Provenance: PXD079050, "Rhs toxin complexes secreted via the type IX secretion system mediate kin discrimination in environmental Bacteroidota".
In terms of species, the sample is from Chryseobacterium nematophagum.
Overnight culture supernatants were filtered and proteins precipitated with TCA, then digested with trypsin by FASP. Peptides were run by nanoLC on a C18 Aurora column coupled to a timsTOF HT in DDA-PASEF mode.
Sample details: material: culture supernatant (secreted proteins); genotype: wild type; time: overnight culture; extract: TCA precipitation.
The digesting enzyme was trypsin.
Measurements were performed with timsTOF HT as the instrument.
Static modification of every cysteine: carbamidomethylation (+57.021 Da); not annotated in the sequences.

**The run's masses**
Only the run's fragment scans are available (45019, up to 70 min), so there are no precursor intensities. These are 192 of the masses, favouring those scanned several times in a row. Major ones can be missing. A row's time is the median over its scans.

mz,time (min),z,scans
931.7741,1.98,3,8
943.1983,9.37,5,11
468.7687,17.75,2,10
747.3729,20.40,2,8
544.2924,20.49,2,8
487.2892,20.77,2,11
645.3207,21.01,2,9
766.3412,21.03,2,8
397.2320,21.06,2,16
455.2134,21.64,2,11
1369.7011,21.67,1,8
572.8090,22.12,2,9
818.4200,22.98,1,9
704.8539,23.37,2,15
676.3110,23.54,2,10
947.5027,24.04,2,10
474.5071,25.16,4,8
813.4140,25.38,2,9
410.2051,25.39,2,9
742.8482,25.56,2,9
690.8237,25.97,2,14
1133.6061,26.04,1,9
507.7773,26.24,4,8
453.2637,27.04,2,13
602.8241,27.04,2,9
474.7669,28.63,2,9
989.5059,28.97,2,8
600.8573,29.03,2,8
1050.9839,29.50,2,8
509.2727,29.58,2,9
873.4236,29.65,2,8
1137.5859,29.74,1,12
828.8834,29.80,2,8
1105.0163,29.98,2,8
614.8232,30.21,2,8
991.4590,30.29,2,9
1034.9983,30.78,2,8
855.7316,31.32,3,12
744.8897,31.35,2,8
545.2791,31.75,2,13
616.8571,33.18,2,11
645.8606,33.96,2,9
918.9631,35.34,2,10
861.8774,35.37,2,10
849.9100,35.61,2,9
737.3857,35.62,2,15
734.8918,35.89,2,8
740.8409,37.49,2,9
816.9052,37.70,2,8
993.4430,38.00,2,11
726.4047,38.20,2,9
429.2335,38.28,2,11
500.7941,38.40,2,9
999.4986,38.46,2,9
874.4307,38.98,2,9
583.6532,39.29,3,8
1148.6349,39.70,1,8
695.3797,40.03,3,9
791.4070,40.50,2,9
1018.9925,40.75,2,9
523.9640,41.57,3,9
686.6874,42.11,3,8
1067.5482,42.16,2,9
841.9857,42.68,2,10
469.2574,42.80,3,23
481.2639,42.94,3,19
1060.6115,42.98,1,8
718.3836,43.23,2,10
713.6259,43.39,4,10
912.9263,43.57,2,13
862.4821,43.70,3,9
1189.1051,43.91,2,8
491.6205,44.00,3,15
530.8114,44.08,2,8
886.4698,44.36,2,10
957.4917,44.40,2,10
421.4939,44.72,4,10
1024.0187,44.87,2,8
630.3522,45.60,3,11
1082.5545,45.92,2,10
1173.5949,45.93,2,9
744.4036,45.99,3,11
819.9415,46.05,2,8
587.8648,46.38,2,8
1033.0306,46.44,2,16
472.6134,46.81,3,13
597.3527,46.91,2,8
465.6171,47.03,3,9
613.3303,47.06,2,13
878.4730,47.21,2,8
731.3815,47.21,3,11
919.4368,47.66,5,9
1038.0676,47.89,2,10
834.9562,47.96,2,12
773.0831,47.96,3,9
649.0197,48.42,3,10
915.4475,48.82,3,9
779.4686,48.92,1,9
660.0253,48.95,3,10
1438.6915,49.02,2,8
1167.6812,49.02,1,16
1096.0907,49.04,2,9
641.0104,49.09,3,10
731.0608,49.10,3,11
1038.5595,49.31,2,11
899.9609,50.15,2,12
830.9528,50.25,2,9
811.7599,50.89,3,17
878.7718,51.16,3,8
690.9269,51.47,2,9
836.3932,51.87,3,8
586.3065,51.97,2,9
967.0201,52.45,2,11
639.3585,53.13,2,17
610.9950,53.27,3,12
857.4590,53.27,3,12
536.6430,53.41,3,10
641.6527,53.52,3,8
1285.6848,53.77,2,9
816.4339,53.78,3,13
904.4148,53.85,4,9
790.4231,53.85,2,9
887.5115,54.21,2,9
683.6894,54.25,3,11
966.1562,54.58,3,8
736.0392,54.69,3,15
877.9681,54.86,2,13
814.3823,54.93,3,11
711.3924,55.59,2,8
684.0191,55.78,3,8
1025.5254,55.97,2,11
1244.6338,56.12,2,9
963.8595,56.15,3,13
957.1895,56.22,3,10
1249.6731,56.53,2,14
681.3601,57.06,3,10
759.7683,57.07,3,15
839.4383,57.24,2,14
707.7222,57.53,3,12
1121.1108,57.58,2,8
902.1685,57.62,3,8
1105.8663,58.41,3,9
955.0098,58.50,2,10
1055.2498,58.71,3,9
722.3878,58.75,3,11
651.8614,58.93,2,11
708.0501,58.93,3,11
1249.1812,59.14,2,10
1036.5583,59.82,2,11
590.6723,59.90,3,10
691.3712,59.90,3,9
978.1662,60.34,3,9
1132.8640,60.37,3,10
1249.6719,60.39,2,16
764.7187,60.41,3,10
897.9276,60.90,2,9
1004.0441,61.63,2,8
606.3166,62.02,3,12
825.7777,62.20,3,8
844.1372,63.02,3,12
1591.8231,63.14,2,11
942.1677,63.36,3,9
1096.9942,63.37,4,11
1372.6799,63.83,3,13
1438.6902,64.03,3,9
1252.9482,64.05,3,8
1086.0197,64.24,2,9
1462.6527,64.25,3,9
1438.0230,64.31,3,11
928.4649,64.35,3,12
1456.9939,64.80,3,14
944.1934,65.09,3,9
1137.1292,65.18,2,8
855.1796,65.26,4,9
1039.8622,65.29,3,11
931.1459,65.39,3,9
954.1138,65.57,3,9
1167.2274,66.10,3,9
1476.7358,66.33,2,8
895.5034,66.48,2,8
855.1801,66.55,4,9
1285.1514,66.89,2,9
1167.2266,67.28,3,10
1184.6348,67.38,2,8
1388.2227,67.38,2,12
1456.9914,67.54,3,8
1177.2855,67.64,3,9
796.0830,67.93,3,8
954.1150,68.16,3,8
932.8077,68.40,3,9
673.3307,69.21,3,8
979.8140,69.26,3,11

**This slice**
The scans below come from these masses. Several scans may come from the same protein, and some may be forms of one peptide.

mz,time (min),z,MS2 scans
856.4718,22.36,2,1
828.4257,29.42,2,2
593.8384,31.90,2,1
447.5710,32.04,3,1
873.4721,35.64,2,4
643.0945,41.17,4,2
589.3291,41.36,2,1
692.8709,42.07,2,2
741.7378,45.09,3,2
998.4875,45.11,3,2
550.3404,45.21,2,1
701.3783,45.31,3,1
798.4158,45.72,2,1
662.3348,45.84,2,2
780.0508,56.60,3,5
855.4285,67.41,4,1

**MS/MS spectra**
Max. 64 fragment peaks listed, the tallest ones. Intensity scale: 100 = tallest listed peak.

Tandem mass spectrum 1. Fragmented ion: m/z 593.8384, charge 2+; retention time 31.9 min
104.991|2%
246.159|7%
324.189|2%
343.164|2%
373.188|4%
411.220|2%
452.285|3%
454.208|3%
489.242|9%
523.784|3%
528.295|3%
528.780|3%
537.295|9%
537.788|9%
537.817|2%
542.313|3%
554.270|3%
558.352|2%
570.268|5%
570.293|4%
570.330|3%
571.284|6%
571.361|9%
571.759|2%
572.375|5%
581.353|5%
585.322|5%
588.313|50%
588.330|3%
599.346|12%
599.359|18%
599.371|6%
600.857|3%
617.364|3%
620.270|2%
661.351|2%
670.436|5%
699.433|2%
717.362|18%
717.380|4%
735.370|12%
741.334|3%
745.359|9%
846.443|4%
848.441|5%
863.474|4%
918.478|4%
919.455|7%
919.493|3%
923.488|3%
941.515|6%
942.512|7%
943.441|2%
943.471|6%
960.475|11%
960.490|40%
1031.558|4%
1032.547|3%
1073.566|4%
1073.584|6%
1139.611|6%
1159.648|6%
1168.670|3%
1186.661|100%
Putative IDs: unidentified

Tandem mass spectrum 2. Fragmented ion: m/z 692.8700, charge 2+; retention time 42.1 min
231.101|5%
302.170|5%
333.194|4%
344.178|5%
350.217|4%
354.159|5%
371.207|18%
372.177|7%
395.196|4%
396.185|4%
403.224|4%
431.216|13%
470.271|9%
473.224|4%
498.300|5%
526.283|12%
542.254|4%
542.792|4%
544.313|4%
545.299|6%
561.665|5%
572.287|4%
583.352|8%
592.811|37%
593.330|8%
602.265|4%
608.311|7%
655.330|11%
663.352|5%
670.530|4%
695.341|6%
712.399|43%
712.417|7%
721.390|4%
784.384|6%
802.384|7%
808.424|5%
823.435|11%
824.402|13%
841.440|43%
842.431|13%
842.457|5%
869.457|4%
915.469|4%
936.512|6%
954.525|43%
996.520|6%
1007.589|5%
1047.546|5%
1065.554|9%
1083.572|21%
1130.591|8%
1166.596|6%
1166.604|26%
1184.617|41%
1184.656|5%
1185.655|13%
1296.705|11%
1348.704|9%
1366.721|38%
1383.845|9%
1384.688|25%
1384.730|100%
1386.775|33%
Putative IDs: {"SLTELEELVHSK": 0.99}
Source protein: DNA-directed RNA polymerase subunit alpha (rpoA, A0A3M7LGB1)
Peak labels: precursor = 1384.730; y8 = 954.525; y6 = 712.399; y7 = 841.440; y10 = 1184.617; y10 2+ = 592.811; y10-H2O = 1166.604; y9 = 1083.572; y3 = 371.207; b4 = 431.216; b5-H2O = 526.283; b6-H2O = 655.330; y7-H2O = 823.435; y4 = 470.271; y9-H2O = 1065.554; y5 = 583.352; b7 = 802.384; int(ELE) = 372.177; b9-H2O = 996.520; y8-H2O = 936.512; b3 = 302.170; int(TELE) = 473.224; int(LVH) = 350.217; b8 = 915.469

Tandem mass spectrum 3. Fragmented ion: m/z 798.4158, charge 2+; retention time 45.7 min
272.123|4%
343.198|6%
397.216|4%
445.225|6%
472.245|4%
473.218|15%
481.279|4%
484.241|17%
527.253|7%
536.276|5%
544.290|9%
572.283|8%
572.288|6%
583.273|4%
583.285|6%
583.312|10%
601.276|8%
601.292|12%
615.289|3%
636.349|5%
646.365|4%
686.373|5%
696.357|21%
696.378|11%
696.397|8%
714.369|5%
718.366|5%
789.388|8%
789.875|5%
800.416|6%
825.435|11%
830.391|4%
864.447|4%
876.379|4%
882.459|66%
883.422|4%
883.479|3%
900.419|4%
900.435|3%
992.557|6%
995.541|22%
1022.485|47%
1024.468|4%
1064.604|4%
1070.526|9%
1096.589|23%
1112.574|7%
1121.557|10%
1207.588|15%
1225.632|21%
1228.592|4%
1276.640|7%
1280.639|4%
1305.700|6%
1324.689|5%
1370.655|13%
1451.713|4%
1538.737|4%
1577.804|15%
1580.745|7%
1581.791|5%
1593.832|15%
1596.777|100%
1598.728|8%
Putative IDs: {"AAEVETLGELVSYSK": 0.99}
Source protein: DNA-directed RNA polymerase subunit alpha (rpoA, A0A3M7LGB1)
Peak labels: y8 = 882.459; y10 = 1096.589; y9 = 995.541; y11 = 1225.632; b7-H2O = 696.357; y4 = 484.241; y7 = 825.435; y5 = 583.312; b6 = 601.276; y6 = 696.397; b11 = 1112.574; y12 = 1324.689; b7 = 714.369; y13-H2O 2+ = 718.366; a7 = 686.373; b3 = 272.123; b6-H2O = 583.273; y3 = 397.216; y8-H2O = 864.447; b9 = 900.435

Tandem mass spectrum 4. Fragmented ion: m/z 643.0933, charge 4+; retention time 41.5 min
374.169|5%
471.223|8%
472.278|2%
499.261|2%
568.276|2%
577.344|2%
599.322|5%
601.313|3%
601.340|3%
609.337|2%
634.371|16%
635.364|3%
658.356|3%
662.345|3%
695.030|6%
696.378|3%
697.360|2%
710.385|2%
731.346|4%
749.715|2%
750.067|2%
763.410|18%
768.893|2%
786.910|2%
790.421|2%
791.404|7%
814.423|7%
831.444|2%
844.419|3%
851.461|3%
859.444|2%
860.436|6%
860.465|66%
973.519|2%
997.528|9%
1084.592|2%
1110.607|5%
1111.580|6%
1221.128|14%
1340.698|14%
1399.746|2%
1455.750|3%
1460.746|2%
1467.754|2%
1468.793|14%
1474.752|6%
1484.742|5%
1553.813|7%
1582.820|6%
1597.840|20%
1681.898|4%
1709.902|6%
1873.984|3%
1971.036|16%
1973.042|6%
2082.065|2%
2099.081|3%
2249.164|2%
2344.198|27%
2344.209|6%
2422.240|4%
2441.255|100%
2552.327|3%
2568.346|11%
Putative IDs: {"KPPFEPYIEKTELHPEGAIFAR": 0.99}
Source protein: Dipeptidase (D1632_11860, A0A3M7L6U5)
Peak labels: y21 = 2441.255; y8 = 860.465; y20 = 2344.198; y14 = 1597.840; y7 = 763.410; y17 = 1971.036; y6 = 634.371; y21 2+ = 1221.128; y13 = 1468.793; y12 = 1340.698; y9 = 997.528; int(PPFE) = 471.223; y21 3+ = 814.423; b14 = 1709.902; b5 = 599.322; int(PFE) = 374.169; y10 = 1110.607; int(PPFEPY) = 731.346; a14 = 1681.898; y16 = 1873.984; y12-NH3 2+ = 662.345; b6 = 696.378; y18-H2O = 2082.065; b7 = 859.444; a7 = 831.444; b13 2+ = 786.910; y19 3+ = 749.715; y9 2+ = 499.261; int(IEKT) = 472.278; int(PPFEP) = 568.276; y5 = 577.344; y14-H2O 2+ = 790.421

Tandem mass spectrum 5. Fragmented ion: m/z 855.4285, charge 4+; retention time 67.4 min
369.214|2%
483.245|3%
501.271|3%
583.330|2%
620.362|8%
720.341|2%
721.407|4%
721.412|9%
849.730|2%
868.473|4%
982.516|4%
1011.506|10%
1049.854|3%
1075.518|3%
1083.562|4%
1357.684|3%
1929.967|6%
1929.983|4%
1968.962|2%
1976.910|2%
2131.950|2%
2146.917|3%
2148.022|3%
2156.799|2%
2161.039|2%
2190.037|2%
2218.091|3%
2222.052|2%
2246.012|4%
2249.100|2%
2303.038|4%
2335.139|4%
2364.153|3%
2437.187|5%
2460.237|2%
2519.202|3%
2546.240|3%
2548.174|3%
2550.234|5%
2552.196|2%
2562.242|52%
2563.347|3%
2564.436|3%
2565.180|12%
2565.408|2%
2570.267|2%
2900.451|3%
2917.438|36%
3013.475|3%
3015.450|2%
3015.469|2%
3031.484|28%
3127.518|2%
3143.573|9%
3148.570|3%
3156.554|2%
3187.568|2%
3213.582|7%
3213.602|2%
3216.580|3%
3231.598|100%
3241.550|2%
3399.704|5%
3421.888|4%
Putative IDs: no confident match
Seems to contain ions of: SVSLNPVNFDKTFSFDHQTGITNFTSSVSLK (4+), giving b5 = 501.271; y6 = 620.362; y7 = 721.407; y8 = 868.473; y9 = 982.516; y10 = 1083.562; y18 = 1968.962; b20 = 2222.052; b21 = 2335.139; b23 = 2550.234; y26 = 2917.438; y27 = 3031.484; y29 = 3231.598

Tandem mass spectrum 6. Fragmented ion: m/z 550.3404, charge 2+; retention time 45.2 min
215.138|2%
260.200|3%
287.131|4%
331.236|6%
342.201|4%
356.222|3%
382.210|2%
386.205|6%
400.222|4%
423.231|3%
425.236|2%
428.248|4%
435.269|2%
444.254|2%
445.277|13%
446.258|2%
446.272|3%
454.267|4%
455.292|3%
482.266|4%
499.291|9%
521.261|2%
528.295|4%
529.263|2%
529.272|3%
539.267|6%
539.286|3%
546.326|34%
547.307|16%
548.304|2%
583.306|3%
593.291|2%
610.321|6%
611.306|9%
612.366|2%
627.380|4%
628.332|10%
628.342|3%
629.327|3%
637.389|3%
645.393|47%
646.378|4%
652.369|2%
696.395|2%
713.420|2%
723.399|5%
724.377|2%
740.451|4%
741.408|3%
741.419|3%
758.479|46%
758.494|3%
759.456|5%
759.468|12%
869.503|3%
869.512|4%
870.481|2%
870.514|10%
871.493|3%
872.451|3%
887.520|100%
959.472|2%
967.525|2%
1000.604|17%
Putative IDs: {"VIQLVTDALK": 0.95}
Source protein: T9SS C-terminal target domain-containing protein (D1631_12955, A0A3M7THL5)
Peak labels: y8 = 887.520; y9 = 1000.604; y5 = 547.307; y3 = 331.236; y7 = 759.456; y6 = 646.378; y8-H2O = 869.512; y4-H2O = 428.248; y2 = 260.200; b6-NH3 = 637.389; y8-NH3 = 870.481; y4 = 446.258

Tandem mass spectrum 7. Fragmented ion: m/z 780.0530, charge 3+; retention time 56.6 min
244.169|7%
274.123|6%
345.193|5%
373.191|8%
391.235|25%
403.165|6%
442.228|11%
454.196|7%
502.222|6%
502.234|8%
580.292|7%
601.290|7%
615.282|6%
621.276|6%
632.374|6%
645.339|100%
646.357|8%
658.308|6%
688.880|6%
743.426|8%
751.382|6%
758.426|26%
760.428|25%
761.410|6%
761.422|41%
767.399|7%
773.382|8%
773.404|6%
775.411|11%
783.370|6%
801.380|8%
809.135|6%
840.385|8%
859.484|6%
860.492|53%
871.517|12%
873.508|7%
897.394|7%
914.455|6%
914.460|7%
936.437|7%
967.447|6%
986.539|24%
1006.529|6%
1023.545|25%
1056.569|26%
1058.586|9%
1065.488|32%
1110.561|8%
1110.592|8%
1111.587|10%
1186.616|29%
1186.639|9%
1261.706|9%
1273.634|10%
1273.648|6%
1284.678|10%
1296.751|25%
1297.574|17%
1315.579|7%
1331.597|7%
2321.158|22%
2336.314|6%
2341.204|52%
Putative IDs: unassigned

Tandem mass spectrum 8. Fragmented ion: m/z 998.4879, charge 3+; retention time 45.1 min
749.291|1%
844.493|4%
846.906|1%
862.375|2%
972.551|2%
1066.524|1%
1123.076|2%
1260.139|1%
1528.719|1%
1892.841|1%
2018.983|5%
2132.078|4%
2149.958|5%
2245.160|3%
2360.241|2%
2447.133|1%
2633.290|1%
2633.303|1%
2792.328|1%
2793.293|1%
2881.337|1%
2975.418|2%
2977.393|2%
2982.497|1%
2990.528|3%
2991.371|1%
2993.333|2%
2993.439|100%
Putative IDs: {"LSCDCILISDTHIYSNEQPTVTTGLR": 0.90}
Source protein: Dipeptidase (D1632_11860, A0A3M7L6U5)
Peak labels: precursor = 2993.439; y18 = 2018.983; b18 = 2149.958; y8 = 844.493; y19 = 2132.078; y20 = 2245.160; y20 2+ = 1123.076; y9 = 972.551; b7 = 862.375; y24 = 2793.293; b13 = 1528.719; y23 = 2633.290; y19 2+ = 1066.524; b6 = 749.291; b21 = 2447.133; b16 = 1892.841

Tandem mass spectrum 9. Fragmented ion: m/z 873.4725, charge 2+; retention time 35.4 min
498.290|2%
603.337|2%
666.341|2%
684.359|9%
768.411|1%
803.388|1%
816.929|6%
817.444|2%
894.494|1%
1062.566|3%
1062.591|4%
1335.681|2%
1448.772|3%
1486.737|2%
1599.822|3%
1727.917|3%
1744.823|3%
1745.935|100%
Putative IDs: {"IPSISADPAYKDEVLK": 0.99}
Source protein: Dipeptidase (D1632_11860, A0A3M7L6U5)
Peak labels: precursor = 1745.935; b7 = 684.359; y15 2+ = 816.929; y9 = 1062.591; y13 = 1448.772; b15 = 1599.822; b7-H2O = 666.341; y12 = 1335.681; y5 = 603.337; b14 = 1486.737; b5 = 498.290; y14 2+ = 768.411; y7 = 894.494

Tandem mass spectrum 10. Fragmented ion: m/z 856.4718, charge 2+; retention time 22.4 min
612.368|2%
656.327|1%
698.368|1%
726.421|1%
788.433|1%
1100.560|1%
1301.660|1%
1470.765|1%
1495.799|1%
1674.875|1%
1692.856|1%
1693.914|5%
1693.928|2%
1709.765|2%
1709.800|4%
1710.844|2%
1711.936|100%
Putative IDs: {"LKAVAENQANEQVVAK": 0.90}
Source protein: DNA-directed RNA polymerase subunit alpha (rpoA, A0A3M7LGB1)
Peak labels: precursor = 1711.936; b6 = 612.368; y10 = 1100.560; b13 2+ = 698.368; y14 = 1470.765; b7 = 726.421

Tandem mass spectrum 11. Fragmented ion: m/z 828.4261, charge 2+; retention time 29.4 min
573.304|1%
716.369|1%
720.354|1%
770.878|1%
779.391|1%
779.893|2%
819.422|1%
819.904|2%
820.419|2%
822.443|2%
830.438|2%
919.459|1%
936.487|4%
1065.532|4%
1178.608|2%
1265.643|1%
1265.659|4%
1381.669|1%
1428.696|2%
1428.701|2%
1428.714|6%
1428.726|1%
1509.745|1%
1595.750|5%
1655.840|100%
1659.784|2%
Putative IDs: {"VQYSIENYRVEQK": 0.99}
Source protein: DNA-directed RNA polymerase subunit alpha (rpoA, A0A3M7LGB1)
Peak labels: precursor = 1655.840; y11 = 1428.714; y8 = 1065.532; y7 = 936.487; precursor-NH3 2+ = 819.904; y9 = 1178.608; y6 = 822.443; b11 = 1381.669; y10 = 1265.643; b5-H2O = 573.304; y7-NH3 = 919.459; precursor-H2O 2+ = 819.422; b6 = 720.354

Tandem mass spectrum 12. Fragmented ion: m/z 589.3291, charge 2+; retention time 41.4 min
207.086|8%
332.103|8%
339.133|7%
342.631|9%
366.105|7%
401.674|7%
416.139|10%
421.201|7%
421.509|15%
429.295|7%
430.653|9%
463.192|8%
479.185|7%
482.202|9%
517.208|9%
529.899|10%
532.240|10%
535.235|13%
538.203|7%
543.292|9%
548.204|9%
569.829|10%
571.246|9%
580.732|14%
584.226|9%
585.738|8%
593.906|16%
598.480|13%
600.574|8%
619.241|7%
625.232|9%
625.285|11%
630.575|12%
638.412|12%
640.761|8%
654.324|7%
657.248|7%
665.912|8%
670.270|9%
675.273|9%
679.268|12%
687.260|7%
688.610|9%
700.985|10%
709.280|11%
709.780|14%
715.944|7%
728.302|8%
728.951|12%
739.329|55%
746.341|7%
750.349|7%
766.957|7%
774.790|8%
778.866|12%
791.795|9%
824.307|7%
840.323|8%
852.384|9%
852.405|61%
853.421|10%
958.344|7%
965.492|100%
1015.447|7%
Putative IDs: {"VILLNSDEFK": 0.90}
Source protein: DNA-directed RNA polymerase subunit alpha (rpoA, A0A3M7LGB1)
Peak labels: y8 = 965.492; y7 = 852.405; y6 = 739.329; y5 = 625.285

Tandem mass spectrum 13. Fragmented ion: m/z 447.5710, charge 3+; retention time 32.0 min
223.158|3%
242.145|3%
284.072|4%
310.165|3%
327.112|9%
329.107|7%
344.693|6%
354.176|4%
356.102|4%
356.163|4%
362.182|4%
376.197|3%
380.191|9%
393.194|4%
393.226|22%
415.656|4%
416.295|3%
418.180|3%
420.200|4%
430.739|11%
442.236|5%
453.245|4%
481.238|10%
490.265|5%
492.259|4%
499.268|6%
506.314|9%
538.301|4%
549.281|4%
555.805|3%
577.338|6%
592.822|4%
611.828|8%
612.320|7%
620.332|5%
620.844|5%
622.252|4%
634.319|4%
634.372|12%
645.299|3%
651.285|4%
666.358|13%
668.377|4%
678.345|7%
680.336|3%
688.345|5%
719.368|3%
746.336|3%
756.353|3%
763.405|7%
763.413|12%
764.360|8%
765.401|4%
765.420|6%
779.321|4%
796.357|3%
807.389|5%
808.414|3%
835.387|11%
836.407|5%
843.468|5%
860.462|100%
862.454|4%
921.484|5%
Compared with scan 4, the neutral mass is about 1228.65 Da lighter. The peaks in common include scan 4's y5, y6, y7, y8 and y9 2+. Shifted by that mass: scan 4's b14 to 481.238 (b4 here).
Putative IDs: {"TELHPEGAIFAR": 0.99}
Source protein: Dipeptidase (D1632_11860, A0A3M7L6U5)
Peak labels: y8 = 860.462; y3 = 393.226; y6 = 634.372; y7 = 763.413; y8 2+ = 430.739; b8 = 835.387; b4 = 481.238; y4 = 506.314; b7 = 764.360; y9 2+ = 499.268; y5 = 577.338; y11 2+ = 620.332; y9-H2O 2+ = 490.265; a4 = 453.245; b6 2+ = 354.176; b7-H2O = 746.336; y10 2+ = 555.805; y3-NH3 = 376.197

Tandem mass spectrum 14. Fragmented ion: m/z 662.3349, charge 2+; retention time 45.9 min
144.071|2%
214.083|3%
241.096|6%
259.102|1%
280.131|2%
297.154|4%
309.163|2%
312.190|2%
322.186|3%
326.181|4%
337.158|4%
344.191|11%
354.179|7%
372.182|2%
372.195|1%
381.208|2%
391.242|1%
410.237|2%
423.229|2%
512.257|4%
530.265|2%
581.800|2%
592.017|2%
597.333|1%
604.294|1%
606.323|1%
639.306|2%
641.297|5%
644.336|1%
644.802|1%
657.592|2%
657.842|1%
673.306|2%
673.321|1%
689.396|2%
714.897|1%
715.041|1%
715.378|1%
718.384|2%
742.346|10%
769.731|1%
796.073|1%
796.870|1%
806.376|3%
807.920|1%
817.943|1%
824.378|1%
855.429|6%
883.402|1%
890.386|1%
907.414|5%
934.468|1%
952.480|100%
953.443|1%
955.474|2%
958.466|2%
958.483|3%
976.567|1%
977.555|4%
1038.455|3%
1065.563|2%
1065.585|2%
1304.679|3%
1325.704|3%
Putative IDs: {"GGGSIPITSMFEK": 0.99}
Source protein: Dipeptidase (D1632_11860, A0A3M7L6U5)
Peak labels: y8 = 952.480; a5 = 344.191; y6 = 742.346; b5-H2O = 354.179; b4-H2O = 241.096; y7 = 855.429; y5 = 641.297; y9 = 1065.563; y3 = 423.229; b5 = 372.182; int(PITSM) = 530.265; int(PIT) = 312.190; y8-H2O = 934.468; b4 = 259.102

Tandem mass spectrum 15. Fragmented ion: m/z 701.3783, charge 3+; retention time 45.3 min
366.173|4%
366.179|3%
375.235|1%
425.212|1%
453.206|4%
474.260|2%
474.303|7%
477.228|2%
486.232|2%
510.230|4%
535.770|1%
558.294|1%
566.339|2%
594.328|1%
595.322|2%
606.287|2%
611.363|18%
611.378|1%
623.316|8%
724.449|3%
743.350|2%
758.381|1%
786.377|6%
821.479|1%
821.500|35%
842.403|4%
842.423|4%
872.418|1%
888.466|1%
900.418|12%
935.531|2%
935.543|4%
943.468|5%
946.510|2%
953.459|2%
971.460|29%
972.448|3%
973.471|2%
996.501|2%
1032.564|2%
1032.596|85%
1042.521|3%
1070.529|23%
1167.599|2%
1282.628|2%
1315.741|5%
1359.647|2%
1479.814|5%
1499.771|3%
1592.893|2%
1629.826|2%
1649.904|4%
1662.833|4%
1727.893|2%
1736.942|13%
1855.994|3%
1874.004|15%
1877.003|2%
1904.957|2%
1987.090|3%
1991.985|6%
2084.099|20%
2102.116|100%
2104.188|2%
Putative IDs: {"DLHSGLYGGAVPNPIHVLSR": 0.99}
Source protein: Dipeptidase (D1632_11860, A0A3M7L6U5)
Peak labels: precursor = 2102.116; y9 = 1032.596; y7 = 821.500; b10 = 971.460; b11 = 1070.529; y5 = 611.363; y18 = 1874.004; y17 = 1736.942; b9 = 900.418; b6 = 623.316; y4 = 474.303; b7 = 786.377; a10 = 943.468; y14 = 1479.814; b4 = 453.206; y8 = 935.543; b5 = 510.230; y16 = 1649.904; y18-H2O = 1855.994; b3 = 366.179; y6 = 724.449; y19 = 1987.090; y10 2+ = 566.339; y15 = 1592.893; b17 = 1727.893; a6 = 595.322; b10-H2O = 953.459; b10-H2O 2+ = 477.228; b10 2+ = 486.232; a7 = 758.381; y5-NH3 = 594.328; a4 = 425.212; y3 = 375.235; b11 2+ = 535.770
Another precursor seems to contribute: ISELYDFIHPNASATATVR (3+), giving y14 = 1499.771; y15 = 1662.833; y17 = 1904.957; y18 = 1991.985

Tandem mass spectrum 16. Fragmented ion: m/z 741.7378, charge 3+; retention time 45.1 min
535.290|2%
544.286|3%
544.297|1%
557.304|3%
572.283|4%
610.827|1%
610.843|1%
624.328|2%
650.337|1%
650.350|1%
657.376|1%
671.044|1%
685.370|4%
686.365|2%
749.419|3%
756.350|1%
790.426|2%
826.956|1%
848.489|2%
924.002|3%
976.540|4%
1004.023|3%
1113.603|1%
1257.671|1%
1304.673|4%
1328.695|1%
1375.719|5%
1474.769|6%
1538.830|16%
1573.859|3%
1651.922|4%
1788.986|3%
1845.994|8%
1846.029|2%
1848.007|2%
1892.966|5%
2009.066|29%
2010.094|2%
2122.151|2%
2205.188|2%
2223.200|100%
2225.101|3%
Putative IDs: {"TLYGHIPLASGHGAVVGFDLAK": 0.99}
Source protein: Cell division ATP-binding protein FtsE (D1632_17780, A0A3M7L6C7)
Peak labels: precursor = 2223.200; y20 = 2009.066; y16 = 1538.830; y19 = 1845.994; b15 = 1474.769; b19 = 1892.966; b14 = 1375.719; y10 = 976.540; b5 = 572.283; y17 = 1651.922; b6 = 685.370; b13 = 1304.673; a5 = 544.286; y11 2+ = 557.304; y7 = 749.419; b16 = 1573.859; y18 = 1788.986; y21 = 2122.151; y8 = 848.489; b12 2+ = 624.328; y13 = 1257.671; y14 = 1328.695; y11 = 1113.603; a6 = 657.376; y6 = 650.350

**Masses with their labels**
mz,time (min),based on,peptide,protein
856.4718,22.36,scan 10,LKAVAENQANEQVVAK,rpoA
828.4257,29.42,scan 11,VQYSIENYRVEQK,rpoA
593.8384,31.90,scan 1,unlabelled,-
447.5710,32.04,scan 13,TELHPEGAIFAR,Dipeptidase (A0A3M7L6U5)
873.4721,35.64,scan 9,IPSISADPAYKDEVLK,Dipeptidase (A0A3M7L6U5)
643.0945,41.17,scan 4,KPPFEPYIEKTELHPEGAIFAR,Dipeptidase (A0A3M7L6U5)
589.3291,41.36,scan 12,VILLNSDEFK,rpoA
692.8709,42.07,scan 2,SLTELEELVHSK,rpoA
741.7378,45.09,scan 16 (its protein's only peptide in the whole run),TLYGHIPLASGHGAVVGFDLAK,Cell division ATP-binding protein FtsE (A0A3M7L6C7) (rests on one peptide)
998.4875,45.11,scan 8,LSCDCILISDTHIYSNEQPTVTTGLR,Dipeptidase (A0A3M7L6U5)
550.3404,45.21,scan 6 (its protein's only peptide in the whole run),VIQLVTDALK,T9SS C-terminal target domain-containing protein (A0A3M7THL5) (rests on one peptide)
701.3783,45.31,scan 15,DLHSGLYGGAVPNPIHVLSR,Dipeptidase (A0A3M7L6U5)
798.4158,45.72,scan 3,AAEVETLGELVSYSK,rpoA
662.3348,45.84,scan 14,GGGSIPITSMFEK,Dipeptidase (A0A3M7L6U5)
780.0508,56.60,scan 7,unlabelled,-
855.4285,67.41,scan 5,unlabelled,-

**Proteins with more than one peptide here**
- Scans 2, 3, 10, 11 and 12: 5 peptides of DNA-directed RNA polymerase subunit alpha (rpoA, A0A3M7LGB1). These scans cover residues 12-21, 88-103, 180-192, 276-290 and 303-314 of its 331 residues.
- Scans 4, 8, 9, 13, 14 and 15: 6 peptides of Dipeptidase (D1632_11860, A0A3M7L6U5). These scans cover residues 25-40, 100-121, 176-201, 216-235 and 401-413 of its 459 residues.